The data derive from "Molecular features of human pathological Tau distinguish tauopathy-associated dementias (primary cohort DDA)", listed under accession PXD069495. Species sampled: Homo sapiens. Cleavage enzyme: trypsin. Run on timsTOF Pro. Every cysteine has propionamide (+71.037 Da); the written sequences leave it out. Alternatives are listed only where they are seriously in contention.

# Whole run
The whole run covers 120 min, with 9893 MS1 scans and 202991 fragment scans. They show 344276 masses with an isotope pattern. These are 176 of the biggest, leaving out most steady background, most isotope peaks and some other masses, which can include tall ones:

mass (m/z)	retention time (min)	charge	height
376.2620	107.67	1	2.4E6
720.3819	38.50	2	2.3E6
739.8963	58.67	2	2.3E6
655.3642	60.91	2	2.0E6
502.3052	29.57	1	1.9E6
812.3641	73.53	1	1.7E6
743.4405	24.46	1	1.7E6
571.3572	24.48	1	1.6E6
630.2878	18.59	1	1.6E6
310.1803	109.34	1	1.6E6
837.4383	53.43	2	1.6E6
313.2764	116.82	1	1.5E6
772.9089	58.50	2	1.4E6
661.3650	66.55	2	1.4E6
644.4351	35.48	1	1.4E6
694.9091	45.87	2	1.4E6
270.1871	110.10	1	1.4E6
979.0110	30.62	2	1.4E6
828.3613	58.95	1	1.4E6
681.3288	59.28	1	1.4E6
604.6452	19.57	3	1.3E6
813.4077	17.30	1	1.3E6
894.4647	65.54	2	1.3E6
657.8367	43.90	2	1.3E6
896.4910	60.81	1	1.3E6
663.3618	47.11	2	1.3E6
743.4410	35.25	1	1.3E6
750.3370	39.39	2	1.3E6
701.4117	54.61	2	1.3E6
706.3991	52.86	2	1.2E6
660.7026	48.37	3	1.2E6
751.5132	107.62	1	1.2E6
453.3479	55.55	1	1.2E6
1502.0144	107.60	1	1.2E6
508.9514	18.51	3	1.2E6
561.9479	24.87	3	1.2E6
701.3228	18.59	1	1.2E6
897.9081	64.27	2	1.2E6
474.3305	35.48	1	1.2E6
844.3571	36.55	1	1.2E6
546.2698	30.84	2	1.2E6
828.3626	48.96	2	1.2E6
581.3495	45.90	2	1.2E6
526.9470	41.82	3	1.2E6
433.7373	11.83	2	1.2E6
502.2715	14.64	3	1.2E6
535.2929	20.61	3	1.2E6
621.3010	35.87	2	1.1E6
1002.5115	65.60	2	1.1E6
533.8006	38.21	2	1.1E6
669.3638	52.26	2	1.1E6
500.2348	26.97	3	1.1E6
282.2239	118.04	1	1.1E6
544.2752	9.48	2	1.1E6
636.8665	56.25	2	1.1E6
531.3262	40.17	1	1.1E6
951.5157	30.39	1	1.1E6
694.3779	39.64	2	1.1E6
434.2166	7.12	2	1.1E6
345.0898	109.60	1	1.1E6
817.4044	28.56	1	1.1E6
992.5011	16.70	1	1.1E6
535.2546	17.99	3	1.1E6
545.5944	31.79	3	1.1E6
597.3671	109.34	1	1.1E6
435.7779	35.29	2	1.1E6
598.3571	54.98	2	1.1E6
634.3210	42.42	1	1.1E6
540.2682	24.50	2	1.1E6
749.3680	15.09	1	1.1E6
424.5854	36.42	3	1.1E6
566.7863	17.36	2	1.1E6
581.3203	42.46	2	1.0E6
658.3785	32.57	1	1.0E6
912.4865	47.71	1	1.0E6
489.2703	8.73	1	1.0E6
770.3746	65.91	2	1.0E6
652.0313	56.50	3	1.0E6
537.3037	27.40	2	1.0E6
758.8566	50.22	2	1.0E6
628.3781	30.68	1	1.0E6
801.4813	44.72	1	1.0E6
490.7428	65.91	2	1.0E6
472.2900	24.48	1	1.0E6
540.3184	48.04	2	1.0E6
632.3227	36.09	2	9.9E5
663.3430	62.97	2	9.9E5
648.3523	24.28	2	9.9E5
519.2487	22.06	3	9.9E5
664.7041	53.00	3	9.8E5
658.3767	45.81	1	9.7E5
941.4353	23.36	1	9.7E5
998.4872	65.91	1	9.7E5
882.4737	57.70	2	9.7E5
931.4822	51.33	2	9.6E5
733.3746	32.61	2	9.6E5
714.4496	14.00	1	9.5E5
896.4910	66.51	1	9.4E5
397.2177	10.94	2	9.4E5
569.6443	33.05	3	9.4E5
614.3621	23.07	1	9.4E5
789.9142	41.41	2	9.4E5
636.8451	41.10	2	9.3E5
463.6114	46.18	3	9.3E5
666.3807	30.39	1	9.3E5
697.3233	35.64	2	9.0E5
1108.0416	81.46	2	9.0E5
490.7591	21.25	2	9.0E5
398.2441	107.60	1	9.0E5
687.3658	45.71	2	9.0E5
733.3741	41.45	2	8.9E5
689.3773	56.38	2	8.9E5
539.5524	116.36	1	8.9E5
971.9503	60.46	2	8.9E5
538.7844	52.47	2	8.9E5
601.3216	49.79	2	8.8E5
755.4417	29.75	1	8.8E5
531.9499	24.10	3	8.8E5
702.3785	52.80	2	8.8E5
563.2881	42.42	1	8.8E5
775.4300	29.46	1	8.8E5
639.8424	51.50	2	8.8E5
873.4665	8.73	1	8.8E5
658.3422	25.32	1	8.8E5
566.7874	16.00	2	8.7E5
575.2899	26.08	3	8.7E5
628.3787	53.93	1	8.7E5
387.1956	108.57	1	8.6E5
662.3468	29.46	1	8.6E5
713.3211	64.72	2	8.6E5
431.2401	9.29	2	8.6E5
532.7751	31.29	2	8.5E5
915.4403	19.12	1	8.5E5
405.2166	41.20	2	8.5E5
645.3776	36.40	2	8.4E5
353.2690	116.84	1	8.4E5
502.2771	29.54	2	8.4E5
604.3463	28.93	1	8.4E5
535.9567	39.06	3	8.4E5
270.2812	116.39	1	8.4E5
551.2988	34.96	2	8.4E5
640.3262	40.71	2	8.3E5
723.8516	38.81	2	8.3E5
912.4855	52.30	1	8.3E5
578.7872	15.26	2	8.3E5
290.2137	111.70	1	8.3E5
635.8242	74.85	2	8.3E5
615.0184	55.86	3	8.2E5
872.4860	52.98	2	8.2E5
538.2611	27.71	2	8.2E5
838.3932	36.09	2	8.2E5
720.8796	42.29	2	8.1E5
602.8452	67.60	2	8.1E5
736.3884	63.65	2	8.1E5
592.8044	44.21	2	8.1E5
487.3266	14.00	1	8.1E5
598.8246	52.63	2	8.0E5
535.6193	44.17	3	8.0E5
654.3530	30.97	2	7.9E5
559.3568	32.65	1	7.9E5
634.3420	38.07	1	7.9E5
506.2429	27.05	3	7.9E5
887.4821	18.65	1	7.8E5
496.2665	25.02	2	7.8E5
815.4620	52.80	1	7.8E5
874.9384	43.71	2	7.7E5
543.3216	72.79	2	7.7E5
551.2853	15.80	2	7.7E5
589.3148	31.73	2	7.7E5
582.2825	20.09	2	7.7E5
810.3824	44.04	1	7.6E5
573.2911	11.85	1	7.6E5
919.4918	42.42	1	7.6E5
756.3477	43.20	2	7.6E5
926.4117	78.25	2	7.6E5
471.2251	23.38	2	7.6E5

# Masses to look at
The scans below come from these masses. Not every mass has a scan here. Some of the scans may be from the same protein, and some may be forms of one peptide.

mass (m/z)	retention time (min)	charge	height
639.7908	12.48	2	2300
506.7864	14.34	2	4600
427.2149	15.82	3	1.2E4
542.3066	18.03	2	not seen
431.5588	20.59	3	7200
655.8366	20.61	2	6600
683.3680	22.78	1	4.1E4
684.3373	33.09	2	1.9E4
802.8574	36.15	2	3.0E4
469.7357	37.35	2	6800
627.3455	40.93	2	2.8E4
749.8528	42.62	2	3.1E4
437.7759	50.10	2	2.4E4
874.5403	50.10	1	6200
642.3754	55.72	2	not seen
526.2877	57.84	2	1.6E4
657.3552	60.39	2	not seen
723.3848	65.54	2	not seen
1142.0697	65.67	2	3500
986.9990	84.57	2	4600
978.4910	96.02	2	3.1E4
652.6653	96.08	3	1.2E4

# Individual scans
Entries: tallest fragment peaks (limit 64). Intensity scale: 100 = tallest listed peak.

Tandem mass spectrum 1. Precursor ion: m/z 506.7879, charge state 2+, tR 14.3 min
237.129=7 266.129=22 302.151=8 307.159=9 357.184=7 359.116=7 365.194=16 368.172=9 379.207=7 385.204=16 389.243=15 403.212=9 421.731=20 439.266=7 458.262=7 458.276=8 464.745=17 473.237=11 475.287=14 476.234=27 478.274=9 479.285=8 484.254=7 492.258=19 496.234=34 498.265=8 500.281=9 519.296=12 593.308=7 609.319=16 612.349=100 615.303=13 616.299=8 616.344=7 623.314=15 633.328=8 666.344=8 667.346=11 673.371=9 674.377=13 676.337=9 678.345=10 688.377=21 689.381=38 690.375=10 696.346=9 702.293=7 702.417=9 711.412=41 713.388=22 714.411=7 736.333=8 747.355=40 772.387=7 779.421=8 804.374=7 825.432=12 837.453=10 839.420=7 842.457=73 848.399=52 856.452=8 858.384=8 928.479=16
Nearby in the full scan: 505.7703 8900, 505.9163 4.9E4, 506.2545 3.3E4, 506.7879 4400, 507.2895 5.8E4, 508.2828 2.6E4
Top hit: AVMVHQLSK
P(correct): 99%
Identified fragments:
mz,ion
475.29,y4+
612.35,y5+
711.41,y6+
842.46,y7+
421.73,y7++
302.15,b3+
666.34,b6+
779.42,b7+
458.26,y4-NH3+
825.43,y7-NH3+
498.27,p-NH3++
365.19,VHQ internal
368.17,MVH internal
379.21,HQL internal
478.27,VHQL internal
496.23,MVHQ internal

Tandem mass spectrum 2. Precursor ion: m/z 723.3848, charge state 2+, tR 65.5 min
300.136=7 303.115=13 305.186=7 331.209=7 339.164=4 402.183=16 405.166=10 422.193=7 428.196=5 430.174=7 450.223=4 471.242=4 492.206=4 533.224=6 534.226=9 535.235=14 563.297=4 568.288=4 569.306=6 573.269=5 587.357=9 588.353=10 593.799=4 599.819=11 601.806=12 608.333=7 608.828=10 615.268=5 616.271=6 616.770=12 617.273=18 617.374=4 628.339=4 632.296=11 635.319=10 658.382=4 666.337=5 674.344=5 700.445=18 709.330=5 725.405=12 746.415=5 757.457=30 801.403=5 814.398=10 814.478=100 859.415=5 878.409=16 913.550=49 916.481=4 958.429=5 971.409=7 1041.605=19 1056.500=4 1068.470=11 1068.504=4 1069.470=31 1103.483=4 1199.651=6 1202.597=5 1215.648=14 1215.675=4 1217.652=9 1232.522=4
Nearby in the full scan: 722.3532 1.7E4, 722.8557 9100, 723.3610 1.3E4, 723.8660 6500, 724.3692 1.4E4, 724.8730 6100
Top hit: MVCQVGGIEALVR
P(correct): 99%
Identified fragments:
mz,ion
587.36,y5+
700.45,y6+
757.46,y7+
814.48,y8+
913.55,y9+
1041.61,y10+
1215.65,y11+
608.33,y11++
405.17,b3+
533.22,b4+
632.30,b5+
859.42,b8+
599.82,y11-NH3++
615.27,b5-NH3+
303.12,CQ internal
402.18,VCQ internal

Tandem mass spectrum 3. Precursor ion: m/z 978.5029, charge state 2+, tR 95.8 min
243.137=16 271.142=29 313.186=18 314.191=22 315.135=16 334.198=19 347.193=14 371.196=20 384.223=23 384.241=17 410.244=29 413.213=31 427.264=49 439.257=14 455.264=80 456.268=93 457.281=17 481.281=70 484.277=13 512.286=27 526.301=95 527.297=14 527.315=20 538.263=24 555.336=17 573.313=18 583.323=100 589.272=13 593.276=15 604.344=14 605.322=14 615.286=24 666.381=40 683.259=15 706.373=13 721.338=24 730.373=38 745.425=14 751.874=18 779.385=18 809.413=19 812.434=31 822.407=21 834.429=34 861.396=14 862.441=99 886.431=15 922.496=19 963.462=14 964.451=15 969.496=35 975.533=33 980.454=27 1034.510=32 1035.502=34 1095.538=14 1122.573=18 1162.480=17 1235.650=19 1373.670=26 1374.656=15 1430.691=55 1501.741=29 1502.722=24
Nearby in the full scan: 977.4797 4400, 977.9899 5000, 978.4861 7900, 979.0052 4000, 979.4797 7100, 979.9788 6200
Top hit: ALGAAAAGPELAELQEMWK
P(correct): 99%
Identified fragments:
mz,ion
593.28,y4+
721.34,y5+
834.43,y6+
963.46,y7+
1034.51,y8+
1373.67,y11+
1430.69,y12+
1501.74,y13+
822.41,y15++
886.43,y17++
313.19,b4+
384.22,b5+
455.26,b6+
526.30,b7+
583.32,b8+
809.41,b10+
922.50,b11+
1122.57,b13+
1235.65,b14+
975.53,b12-H2O+
427.26,a6+
969.50,p-H2O++

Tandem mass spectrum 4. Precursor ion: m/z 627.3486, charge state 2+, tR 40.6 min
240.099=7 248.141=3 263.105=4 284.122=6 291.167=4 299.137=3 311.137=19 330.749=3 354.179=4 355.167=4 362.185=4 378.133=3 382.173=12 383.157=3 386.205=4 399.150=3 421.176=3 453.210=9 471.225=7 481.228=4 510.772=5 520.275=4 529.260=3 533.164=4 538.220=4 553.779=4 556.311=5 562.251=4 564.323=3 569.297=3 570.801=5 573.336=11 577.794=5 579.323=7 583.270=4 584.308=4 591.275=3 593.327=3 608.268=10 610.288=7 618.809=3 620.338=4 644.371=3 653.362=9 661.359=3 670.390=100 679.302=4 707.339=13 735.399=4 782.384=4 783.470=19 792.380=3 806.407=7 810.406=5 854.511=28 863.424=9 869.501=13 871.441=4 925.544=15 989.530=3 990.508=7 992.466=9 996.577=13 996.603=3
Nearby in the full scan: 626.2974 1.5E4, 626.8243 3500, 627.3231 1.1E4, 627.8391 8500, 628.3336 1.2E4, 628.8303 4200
Top hit: EQAAALPPTLSR
P(correct): 99%
Identified fragments:
mz,ion
573.34,y5+
670.39,y6+
783.47,y7+
854.51,y8+
925.54,y9+
996.58,y10+
471.23,b5+
584.31,b6+
556.31,y5-NH3+
653.36,y6-NH3+
240.10,b2-H2O+
311.14,b3-H2O+
382.17,b4-H2O+
383.16,b4-NH3+
453.21,b5-H2O+
Apparently also in the isolation window: FDDAVVQSDMK, 2+, precursor 627.79. Ions: b2+ 263.11, b3+ 378.13, y5+ 608.27, y6+ 707.34, y7+ 806.41

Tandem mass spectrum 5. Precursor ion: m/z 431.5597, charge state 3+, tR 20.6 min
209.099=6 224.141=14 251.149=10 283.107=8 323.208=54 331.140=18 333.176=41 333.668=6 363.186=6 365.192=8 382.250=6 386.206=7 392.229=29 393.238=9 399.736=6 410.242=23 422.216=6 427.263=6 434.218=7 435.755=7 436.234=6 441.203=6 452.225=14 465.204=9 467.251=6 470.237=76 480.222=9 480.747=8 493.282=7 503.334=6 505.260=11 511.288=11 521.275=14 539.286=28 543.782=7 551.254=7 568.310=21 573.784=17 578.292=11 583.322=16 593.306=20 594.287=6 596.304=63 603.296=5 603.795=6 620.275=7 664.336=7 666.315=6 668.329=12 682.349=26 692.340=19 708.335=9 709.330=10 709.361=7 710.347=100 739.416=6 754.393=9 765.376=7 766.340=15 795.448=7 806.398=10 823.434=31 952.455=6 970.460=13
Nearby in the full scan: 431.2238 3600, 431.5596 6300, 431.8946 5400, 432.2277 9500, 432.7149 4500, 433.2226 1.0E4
Top hit: QLVS[Dehydrated]EGNIHADK
P(correct): 45%
Could also be: QLVSE[Dehydrated]GNIHADK 10%; none of these 45%
Too few site-determining ions to place the modification firmly.
Identified fragments (top candidate):
mz,ion
333.18,y3+
470.24,y4+
583.32,y5+
754.39,y7+
952.46,y9+
410.24,b4+
539.29,b5+
596.30,b6+
710.35,b7+
823.43,b8+
480.75,b9++
573.78,b11++
452.23,y4-H2O+
224.14,b2-H2O+
323.21,b3-H2O+
392.23,b4-H2O+
521.28,b5-H2O+
578.29,b6-H2O+
692.34,b7-H2O+
806.40,b8-NH3+
511.29,a5+
568.31,a6+
251.15,IH internal
365.19,NIH internal
422.22,GNIH internal
436.23,NIHA internal

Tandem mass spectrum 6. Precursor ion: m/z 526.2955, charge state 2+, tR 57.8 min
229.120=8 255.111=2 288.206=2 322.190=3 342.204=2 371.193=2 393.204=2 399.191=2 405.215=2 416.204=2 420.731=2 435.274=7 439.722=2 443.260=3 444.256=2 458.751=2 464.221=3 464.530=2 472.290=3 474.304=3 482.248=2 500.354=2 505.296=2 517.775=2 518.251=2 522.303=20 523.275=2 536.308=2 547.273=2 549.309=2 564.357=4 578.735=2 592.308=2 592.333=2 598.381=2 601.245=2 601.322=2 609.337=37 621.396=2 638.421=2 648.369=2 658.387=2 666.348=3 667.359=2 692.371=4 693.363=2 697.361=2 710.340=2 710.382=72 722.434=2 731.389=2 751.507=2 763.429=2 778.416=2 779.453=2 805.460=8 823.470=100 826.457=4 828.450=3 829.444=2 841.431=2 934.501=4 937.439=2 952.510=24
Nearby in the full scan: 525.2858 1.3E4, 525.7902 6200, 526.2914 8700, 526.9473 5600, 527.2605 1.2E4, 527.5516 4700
Top hit: VELTSSLFR
P(correct): 99%
Identified fragments:
mz,ion
322.19,y2+
435.27,y3+
522.30,y4+
609.34,y5+
710.38,y6+
823.47,y7+
952.51,y8+
229.12,b2+
342.20,b3+
592.31,y5-NH3+
692.37,y6-H2O+
693.36,y6-NH3+
805.46,y7-H2O+
934.50,y8-H2O+
517.78,p-NH3++

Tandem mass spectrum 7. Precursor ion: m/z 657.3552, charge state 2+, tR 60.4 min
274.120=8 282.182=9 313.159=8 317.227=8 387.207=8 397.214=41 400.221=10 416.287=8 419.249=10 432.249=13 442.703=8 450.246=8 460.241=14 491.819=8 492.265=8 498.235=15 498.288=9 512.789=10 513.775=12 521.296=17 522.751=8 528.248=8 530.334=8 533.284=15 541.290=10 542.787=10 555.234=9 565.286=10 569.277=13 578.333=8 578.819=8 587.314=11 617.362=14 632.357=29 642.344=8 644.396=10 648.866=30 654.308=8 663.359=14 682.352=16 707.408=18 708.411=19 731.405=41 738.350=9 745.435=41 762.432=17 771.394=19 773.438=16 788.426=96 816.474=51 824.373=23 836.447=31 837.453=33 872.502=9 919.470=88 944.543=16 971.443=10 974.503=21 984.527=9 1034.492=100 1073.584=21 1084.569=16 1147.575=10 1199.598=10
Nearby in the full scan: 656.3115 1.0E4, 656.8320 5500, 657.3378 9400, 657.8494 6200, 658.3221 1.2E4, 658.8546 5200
Top hit: ASGGPQALVNIMR
P(correct): 99%
Identified fragments:
mz,ion
419.25,y3+
533.28,y4+
632.36,y5+
745.44,y6+
816.47,y7+
944.54,y8+
521.30,y9++
498.24,b6+
569.28,b7+
682.35,b8+
400.22,y7-NH3++
512.79,y9-NH3++
541.29,y10-NH3++

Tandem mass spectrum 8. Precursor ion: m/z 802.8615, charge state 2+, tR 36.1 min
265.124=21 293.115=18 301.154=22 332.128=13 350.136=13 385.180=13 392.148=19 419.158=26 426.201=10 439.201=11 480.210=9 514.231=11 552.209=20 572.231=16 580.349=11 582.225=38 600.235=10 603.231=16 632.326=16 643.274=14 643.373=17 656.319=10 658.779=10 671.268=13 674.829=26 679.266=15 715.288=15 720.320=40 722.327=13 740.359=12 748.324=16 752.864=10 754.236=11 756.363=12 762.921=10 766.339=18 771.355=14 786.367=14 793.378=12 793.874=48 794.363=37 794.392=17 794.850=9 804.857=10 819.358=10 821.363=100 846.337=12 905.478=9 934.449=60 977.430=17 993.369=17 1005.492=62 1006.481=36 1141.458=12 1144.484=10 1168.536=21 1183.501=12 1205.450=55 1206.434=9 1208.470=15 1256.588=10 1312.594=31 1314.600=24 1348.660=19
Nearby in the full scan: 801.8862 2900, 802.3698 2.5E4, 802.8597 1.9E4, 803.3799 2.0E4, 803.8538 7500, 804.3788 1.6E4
Top hit: YEGSYALTSEEAER
P(correct): 99%
Identified fragments:
mz,ion
720.32,y6+
821.36,y7+
934.45,y8+
1005.49,y9+
1168.54,y10+
1312.59,y12+
293.12,b2+
350.14,b3+
600.24,b5+
671.27,b6+
332.13,b3-H2O+
419.16,b4-H2O+
582.23,b5-H2O+
766.34,b7-H2O+
643.27,a6+
Apparently also in the isolation window: NSVTPDM[Oxidation]MEEM[Oxidation]YK, 2+, precursor 803.83. Ions: b3+ 301.15, y6+ 846.34, y7+ 993.37, y9+ 1205.45

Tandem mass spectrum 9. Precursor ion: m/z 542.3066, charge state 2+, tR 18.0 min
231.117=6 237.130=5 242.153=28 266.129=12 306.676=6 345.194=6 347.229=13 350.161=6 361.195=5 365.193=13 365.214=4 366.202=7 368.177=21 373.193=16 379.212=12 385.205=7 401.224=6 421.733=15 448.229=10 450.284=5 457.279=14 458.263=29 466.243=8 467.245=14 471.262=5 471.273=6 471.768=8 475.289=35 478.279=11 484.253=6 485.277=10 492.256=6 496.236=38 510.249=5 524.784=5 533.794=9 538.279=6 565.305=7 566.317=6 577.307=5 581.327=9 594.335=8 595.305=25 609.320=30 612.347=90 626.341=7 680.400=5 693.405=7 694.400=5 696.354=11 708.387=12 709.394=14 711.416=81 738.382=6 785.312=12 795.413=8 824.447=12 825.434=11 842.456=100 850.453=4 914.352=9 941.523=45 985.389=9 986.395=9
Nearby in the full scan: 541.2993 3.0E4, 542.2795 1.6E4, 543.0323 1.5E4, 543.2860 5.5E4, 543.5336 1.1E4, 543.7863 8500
Against scan 1, this peptide measures about 71.04 Da heavier. Shared peaks include scan 1's y4+, y5+, y6+, y7+ and y7++. Moved by the same mass: scan 1's b3+ to 373.19 (b4+ here), b7+ to 850.45 (b8+ here).
Top hit: AAVMVHQLSK
P(correct): 99%
Identified fragments:
mz,ion
347.23,y3+
475.29,y4+
612.35,y5+
306.68,y5++
711.42,y6+
842.46,y7+
421.73,y7++
941.52,y8+
471.26,y8++
242.15,b3+
373.19,b4+
609.32,b6+
850.45,b8+
457.28,y4-H2O+
458.26,y4-NH3+
594.34,y5-H2O+
693.41,y6-H2O+
694.40,y6-NH3+
824.45,y7-H2O+
825.43,y7-NH3+
345.19,a4+
581.33,a6+
533.79,p-NH3++
231.12,VM internal
365.19,VHQ internal
368.18,MVH internal
379.21,HQL internal
401.22,AVMV internal
466.24,HQLS internal
467.25,VMVH internal
478.28,VHQL internal
496.24,MVHQ internal

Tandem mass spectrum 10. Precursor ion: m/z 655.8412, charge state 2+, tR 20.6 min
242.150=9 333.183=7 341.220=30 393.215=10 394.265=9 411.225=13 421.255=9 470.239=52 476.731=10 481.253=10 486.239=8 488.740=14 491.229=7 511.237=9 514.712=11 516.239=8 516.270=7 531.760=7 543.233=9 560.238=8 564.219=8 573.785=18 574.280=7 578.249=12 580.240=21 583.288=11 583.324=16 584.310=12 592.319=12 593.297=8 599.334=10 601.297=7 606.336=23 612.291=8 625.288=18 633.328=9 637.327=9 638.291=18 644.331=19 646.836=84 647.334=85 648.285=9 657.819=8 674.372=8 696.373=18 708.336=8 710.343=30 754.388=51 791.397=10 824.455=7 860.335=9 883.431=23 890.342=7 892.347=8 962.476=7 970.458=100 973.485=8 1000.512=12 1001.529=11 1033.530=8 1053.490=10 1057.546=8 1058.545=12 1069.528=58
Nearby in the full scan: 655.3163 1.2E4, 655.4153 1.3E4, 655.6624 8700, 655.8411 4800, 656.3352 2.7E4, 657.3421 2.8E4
Top hit: QLVSEGNIHADK
P(correct): 99%
Identified fragments:
mz,ion
333.18,y3+
470.24,y4+
583.32,y5+
754.39,y7+
883.43,y8+
970.46,y9+
1069.53,y10+
242.15,b2+
341.22,b3+
476.73,y9-H2O++
411.23,b4-NH3+
710.34,b7-H2O+
516.27,b10-H2O++
573.79,b11-H2O++
574.28,b11-NH3++
646.84,p-H2O++
647.33,p-NH3++

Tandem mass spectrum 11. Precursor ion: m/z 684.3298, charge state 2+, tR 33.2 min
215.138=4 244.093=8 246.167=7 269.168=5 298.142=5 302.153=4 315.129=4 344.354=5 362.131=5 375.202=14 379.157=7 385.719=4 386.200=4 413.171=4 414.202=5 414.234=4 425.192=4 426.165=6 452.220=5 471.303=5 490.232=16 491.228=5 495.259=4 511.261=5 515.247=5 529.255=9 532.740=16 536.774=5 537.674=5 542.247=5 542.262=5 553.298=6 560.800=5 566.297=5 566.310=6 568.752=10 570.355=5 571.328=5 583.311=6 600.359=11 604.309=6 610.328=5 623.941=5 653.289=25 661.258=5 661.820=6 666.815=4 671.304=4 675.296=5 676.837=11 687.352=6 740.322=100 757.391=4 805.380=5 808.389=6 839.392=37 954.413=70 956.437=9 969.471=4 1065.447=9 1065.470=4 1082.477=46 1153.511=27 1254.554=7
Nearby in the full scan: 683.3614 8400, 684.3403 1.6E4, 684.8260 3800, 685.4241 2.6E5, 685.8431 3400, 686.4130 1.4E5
Top hit: LTAQDVSYDEAR
P(correct): 99%
Identified fragments:
mz,ion
375.20,y3+
490.23,y4+
653.29,y5+
740.32,y6+
839.39,y7+
954.41,y8+
1082.48,y9+
1153.51,y10+
1254.55,y11+
215.14,b2+
414.23,b4+
529.26,b5+
1065.45,y9-NH3+
532.74,y9-H2O++
568.75,y10-NH3++
511.26,b5-H2O+
610.33,b6-H2O+
244.09,QD internal
315.13,AQD internal

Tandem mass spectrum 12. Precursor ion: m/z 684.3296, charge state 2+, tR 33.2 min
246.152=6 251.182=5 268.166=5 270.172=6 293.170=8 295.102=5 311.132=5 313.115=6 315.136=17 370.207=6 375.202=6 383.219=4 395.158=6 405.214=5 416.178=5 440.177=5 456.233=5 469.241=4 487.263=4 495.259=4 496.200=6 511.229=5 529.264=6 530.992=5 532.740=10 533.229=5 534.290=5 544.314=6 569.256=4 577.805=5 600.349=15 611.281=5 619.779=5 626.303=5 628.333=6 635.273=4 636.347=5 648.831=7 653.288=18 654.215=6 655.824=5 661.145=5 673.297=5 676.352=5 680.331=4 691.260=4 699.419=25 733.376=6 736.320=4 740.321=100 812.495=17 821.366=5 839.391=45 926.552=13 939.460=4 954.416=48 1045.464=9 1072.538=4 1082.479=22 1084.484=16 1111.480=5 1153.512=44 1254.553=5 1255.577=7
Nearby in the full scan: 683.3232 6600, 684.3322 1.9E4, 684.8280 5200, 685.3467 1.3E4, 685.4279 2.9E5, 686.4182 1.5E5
Same precursor as scan 11 and at about the same time. Recurring here: scan 11's y3+, y5+, y6+, y7+, y8+, y9+, y10+ and y11+.
Top hit: LTAQDVSYDEAR
P(correct): 99%
Identified fragments:
mz,ion
246.15,y2+
375.20,y3+
653.29,y5+
740.32,y6+
839.39,y7+
954.42,y8+
1082.48,y9+
1153.51,y10+
1254.55,y11+
529.26,b5+
628.33,b6+
635.27,y5-H2O+
821.37,y7-H2O+
532.74,y9-H2O++
533.23,y9-NH3++
268.17,b3-H2O+
416.18,TAQD internal

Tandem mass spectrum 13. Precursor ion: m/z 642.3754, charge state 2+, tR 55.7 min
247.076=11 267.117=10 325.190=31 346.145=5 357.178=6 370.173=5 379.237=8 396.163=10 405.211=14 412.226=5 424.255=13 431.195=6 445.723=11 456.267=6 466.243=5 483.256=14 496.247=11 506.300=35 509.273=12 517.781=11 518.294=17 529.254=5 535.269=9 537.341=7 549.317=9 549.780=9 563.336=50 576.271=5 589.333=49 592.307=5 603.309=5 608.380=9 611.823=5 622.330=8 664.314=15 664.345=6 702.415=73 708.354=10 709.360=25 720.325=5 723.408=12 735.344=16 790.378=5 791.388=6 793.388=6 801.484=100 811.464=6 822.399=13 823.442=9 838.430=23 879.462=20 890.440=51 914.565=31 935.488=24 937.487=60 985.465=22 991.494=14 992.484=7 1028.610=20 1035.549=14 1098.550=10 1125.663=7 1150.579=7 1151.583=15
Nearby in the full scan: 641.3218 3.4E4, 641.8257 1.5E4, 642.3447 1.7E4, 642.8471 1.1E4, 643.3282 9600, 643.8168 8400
Top hit: ASPNIVIALSGNK
P(correct): 99%
Identified fragments:
mz,ion
405.21,y4+
518.29,y5+
589.33,y6+
702.42,y7+
801.48,y8+
914.57,y9+
1028.61,y10+
1125.66,y11+
563.34,y11++
370.17,b4+
483.26,b5+
506.30,y10-NH3++
325.19,PNI internal
424.26,PNIV internal
537.34,PNIVI internal
608.38,PNIVIA internal

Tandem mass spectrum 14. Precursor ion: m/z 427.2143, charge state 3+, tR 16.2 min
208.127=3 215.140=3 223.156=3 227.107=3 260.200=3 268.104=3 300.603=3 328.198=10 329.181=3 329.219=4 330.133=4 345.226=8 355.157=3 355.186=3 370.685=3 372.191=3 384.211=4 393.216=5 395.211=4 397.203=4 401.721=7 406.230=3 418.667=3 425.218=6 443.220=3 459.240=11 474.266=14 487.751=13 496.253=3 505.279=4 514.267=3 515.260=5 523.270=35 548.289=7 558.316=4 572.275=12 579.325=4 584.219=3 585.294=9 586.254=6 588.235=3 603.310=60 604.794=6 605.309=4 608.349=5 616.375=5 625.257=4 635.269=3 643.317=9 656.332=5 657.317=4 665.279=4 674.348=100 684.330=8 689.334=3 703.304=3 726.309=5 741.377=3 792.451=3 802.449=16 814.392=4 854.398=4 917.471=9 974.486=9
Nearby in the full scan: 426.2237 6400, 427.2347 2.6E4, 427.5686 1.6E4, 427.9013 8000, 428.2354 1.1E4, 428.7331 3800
Top hit: AYAGDKAEEIGR
P(correct): 99%
Identified fragments:
mz,ion
345.23,y3+
474.27,y4+
603.31,y5+
674.35,y6+
802.45,y7+
401.72,y7++
917.47,y8+
459.24,y8++
974.49,y9+
487.75,y9++
523.27,y10++
604.79,y11++
328.20,y3-NH3+
585.29,y5-H2O+
656.33,y6-H2O+
657.32,y6-NH3+
393.22,y7-NH3++
514.27,y10-H2O++
329.18,KAE internal
372.19,AGDK internal

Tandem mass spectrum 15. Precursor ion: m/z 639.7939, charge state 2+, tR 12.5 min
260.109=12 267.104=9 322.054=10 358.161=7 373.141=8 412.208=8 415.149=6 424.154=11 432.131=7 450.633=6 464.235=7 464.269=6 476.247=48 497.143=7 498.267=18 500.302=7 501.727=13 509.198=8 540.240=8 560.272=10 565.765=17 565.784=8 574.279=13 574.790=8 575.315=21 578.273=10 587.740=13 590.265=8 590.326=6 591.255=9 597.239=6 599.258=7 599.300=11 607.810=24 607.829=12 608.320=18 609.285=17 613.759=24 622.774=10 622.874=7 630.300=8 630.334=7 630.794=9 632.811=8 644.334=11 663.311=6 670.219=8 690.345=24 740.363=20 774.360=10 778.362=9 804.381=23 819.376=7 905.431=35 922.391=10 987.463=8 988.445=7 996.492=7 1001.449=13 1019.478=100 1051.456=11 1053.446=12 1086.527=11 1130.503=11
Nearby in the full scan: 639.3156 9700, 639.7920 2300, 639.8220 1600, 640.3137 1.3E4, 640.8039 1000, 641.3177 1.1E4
Top hit: MQNTNDVETAR
P(correct): 99%
Identified fragments:
mz,ion
476.25,y4+
575.32,y5+
690.35,y6+
804.38,y7+
905.43,y8+
1019.48,y9+
574.28,y10++
260.11,b2+
1001.45,y9-H2O+
501.73,y9-NH3++
1130.50,y10-NH3+
565.77,y10-NH3++
630.79,p-H2O++

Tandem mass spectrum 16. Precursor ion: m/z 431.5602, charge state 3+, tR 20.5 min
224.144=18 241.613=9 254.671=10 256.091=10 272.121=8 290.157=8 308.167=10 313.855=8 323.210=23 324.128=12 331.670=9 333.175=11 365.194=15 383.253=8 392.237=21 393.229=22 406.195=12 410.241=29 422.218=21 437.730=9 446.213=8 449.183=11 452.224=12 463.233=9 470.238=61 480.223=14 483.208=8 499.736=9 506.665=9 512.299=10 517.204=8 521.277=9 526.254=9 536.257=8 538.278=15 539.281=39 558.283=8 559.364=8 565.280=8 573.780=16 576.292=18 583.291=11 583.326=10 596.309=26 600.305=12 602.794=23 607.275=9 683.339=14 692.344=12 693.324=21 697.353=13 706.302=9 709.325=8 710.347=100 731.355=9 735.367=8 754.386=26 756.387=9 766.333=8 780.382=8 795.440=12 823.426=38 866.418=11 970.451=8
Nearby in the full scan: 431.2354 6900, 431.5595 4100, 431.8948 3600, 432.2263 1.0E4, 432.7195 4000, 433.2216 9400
Top hit: QLVS[Dehydrated]EGNIHADK
P(correct): 45%
Could also be: QLVSE[Dehydrated]GNIHADK 35%; none of these 20%
Too few site-determining ions to place the modification firmly.
Identified fragments (top candidate):
mz,ion
333.18,y3+
470.24,y4+
583.33,y5+
697.35,y6+
754.39,y7+
526.25,y10++
410.24,b4+
539.28,b5+
596.31,b6+
710.35,b7+
823.43,b8+
573.78,b11++
452.22,y4-H2O+
323.21,b3-H2O+
392.24,b4-H2O+
521.28,b5-H2O+
692.34,b7-H2O+
693.32,b7-NH3+
795.44,a8+
256.09,S[Dehydrated]EG internal
324.13,HAD internal
365.19,NIH internal
422.22,GNIH internal

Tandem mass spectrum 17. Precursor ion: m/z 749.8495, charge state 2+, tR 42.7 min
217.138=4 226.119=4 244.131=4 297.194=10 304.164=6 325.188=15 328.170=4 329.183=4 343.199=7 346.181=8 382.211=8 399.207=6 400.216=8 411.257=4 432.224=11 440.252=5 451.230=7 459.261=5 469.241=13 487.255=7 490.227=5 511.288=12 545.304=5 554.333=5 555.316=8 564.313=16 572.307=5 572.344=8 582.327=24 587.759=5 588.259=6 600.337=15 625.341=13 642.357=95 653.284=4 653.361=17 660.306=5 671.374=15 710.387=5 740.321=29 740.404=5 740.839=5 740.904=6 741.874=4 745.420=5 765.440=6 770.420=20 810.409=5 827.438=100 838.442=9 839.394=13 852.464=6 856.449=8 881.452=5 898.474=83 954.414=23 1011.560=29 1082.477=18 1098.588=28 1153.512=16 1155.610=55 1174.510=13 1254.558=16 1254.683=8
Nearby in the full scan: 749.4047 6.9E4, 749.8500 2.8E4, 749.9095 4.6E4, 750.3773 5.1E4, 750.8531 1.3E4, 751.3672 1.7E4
Relative to scan 11, the neutral mass is about 131.04 Da heavier. Shared peaks include scan 11's y4+, y5+, y6+, y7+, y8+, y9+, y10+ and y11+. Shifted by that mass: that scan's b2+ to 346.18 (b3+ here), b5+ to 660.31 (b6+ here).
Top hit: MLTAQDVSYDEAR
P(correct): 99%
Identified fragments:
mz,ion
490.23,y4+
653.28,y5+
740.32,y6+
839.39,y7+
954.41,y8+
1082.48,y9+
1153.51,y10+
1254.56,y11+
346.18,b3+
660.31,b6+
328.17,b3-H2O+
399.21,b4-H2O+
217.14,a2+
740.84,p-H2O++

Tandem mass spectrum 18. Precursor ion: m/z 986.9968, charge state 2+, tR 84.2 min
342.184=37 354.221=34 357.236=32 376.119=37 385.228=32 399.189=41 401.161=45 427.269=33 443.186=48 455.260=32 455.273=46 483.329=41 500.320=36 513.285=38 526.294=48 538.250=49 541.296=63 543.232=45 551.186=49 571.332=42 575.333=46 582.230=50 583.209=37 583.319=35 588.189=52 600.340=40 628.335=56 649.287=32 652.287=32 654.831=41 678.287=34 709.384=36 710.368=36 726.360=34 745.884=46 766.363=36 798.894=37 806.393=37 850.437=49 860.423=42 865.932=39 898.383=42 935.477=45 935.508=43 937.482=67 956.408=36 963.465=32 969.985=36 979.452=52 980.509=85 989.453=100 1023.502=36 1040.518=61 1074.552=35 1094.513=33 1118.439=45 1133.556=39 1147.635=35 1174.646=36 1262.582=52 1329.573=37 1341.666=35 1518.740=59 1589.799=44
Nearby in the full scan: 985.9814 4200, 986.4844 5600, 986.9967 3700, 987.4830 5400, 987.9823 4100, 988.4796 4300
Top hit: none found

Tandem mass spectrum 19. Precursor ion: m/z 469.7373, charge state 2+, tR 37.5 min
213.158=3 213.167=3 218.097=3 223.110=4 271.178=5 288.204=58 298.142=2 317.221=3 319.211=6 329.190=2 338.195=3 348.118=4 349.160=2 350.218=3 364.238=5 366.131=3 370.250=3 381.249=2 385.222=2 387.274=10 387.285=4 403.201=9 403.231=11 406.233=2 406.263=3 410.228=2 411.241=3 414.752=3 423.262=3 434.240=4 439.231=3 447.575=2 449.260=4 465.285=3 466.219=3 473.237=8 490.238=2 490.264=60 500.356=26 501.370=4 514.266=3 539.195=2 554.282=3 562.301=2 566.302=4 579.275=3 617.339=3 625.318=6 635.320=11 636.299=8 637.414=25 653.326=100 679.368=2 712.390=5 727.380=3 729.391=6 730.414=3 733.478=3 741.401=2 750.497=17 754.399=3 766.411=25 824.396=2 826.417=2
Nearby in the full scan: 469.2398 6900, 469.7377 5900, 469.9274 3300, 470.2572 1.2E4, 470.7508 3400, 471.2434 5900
Top hit: GDLYSDLR
P(correct): 99%
Identified fragments:
mz,ion
288.20,y2+
403.23,y3+
490.26,y4+
653.33,y5+
766.41,y6+
271.18,y2-NH3+
385.22,y3-H2O+
473.24,y4-NH3+
635.32,y5-H2O+
636.30,y5-NH3+
348.12,YSD-H2O internal
366.13,YSD internal

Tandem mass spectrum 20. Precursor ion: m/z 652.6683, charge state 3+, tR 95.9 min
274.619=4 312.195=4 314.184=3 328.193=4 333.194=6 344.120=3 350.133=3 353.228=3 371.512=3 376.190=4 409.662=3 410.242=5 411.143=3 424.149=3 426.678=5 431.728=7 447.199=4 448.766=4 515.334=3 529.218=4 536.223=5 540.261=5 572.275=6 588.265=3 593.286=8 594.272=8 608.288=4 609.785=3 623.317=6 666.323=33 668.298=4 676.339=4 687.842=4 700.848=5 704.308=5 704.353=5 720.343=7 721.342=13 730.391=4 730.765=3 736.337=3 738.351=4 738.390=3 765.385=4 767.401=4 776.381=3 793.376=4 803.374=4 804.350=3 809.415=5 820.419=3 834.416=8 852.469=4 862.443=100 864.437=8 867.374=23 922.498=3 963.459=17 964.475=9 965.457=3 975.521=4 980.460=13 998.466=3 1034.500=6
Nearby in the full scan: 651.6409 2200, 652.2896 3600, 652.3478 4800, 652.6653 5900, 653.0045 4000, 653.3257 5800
The same neutral mass as scan 3, at another charge and at about the same time. Shared peaks include that scan's b10+, b11+, y4+, y5+, y6+, y7+ and y8+.
Top hit: ALGAAAAGPELAELQEMWK
P(correct): 90%
Identified fragments:
mz,ion
333.19,y2+
593.29,y4+
721.34,y5+
834.42,y6+
963.46,y7+
1034.50,y8+
809.42,b10+
922.50,b11+
447.20,y3-NH3+
704.31,y5-NH3+
975.52,b12-H2O+
Apparently also in the isolation window: LAMQEFM[Oxidation]ILPVGAESFR, 3+, precursor 652.33. Ions: y6+ 666.32, b6+ 720.34, y7+ 765.39, y8+ 862.44, b7+ 867.37, b8+ 980.46

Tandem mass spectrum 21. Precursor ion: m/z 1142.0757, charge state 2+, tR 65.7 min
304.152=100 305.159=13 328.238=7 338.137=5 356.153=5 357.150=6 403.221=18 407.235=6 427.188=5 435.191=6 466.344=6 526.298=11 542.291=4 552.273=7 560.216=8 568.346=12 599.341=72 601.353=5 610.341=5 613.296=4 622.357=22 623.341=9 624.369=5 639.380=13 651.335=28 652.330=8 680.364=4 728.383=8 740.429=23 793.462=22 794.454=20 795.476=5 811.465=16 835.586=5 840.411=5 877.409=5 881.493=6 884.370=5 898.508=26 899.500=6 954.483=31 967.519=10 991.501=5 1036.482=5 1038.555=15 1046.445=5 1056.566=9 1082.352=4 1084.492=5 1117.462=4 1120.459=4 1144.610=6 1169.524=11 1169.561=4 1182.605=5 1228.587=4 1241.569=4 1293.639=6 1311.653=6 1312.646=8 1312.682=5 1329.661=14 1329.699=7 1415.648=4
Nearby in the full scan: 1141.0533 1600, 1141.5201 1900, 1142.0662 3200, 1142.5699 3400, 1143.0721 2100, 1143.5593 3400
Top hit: VVNAAIATASSASGEPEEPVVPST
P(correct): 90%
Identified fragments:
mz,ion
304.15,y3+
403.22,y4+
599.34,y6+
728.38,y7+
954.48,y9+
568.35,b6+
639.38,b7+
740.43,b8+
811.47,b9+
898.51,b10+
1056.57,b12+
1329.66,b15+
622.36,b7-NH3+
793.46,b9-H2O+
794.45,b9-NH3+
967.52,b11-H2O+
1038.56,b12-H2O+
1182.61,b14-H2O+
1311.65,b15-H2O+
1312.65,b15-NH3+
651.34,PEEPVV internal

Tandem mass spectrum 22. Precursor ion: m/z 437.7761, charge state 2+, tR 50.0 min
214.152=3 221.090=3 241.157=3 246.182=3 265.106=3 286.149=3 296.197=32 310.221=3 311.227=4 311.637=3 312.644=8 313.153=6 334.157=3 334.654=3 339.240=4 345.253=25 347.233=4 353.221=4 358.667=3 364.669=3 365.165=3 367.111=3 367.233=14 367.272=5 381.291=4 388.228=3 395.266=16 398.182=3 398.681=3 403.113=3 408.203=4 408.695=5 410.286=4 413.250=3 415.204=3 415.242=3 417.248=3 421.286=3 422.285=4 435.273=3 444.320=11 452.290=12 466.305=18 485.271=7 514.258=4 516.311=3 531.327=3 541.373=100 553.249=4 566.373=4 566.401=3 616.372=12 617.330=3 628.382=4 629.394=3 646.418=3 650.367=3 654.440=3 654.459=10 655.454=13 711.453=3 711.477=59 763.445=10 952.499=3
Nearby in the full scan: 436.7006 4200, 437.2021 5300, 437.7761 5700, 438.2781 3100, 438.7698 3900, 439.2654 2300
Top hit: YGLPVVVK
P(correct): 99%
Identified fragments:
mz,ion
246.18,y2+
345.25,y3+
444.32,y4+
541.37,y5+
654.46,y6+
711.48,y7+
221.09,b2+
214.15,y4-NH3++
296.20,PVV internal
367.23,GLPV internal
395.27,PVVV internal

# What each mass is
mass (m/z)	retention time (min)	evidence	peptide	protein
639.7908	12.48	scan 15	MQNTNDVETAR	CTNNB1
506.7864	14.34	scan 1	AVMVHQLSK	CTNNB1
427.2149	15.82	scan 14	AYAGDKAEEIGR	SPTBN2
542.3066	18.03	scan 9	AAVMVHQLSK	CTNNB1
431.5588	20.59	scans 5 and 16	QLVS[Dehydrated]EGNIHADK (only a guess)	SPTBN2, if the peptide is right
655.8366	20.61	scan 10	QLVSEGNIHADK	SPTBN2
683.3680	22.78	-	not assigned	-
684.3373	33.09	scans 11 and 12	LTAQDVSYDEAR	SPTBN2
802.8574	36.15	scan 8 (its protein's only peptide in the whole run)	YEGSYALTSEEAER	CAVIN2 (rests on one peptide)
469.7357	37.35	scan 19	GDLYSDLR	SPTBN2
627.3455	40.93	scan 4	EQAAALPPTLSR	SPTBN2
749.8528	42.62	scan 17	MLTAQDVSYDEAR	SPTBN2
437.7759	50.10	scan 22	YGLPVVVK	CTNNB1
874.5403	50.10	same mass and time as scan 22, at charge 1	YGLPVVVK	CTNNB1
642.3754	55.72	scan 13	ASPNIVIALSGNK	RAB5A
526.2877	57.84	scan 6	VELTSSLFR	CTNNB1
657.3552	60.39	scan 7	ASGGPQALVNIMR	CTNNB1
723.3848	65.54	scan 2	MVCQVGGIEALVR	CTNNB1
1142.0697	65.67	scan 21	VVNAAIATASSASGEPEEPVVPST	SPTBN2
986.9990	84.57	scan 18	not assigned	-
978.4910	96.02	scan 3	ALGAAAAGPELAELQEMWK	SPTBN2
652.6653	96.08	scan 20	ALGAAAAGPELAELQEMWK	SPTBN2

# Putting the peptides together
- Scans 1, 2, 6, 7, 9, 15 and 22: 7 peptides of Catenin beta-1 (CTNNB1, P35222). These scans cover residues 171-180, 202-212, 317-329, 437-449, 489-496 and 676-684 of its 781 residues.
- Scans 3, 4, 10, 11, 12, 14, 17, 19, 20 and 21: 8 peptides of Spectrin beta chain, non-erythrocytic 2 (SPTBN2, O15020). These scans cover residues 79-86, 808-819, 1237-1248, 1298-1310, 1553-1571, 1869-1880 and 2322-2345 of its 2390 residues. Scans 5 and 16 may belong here too.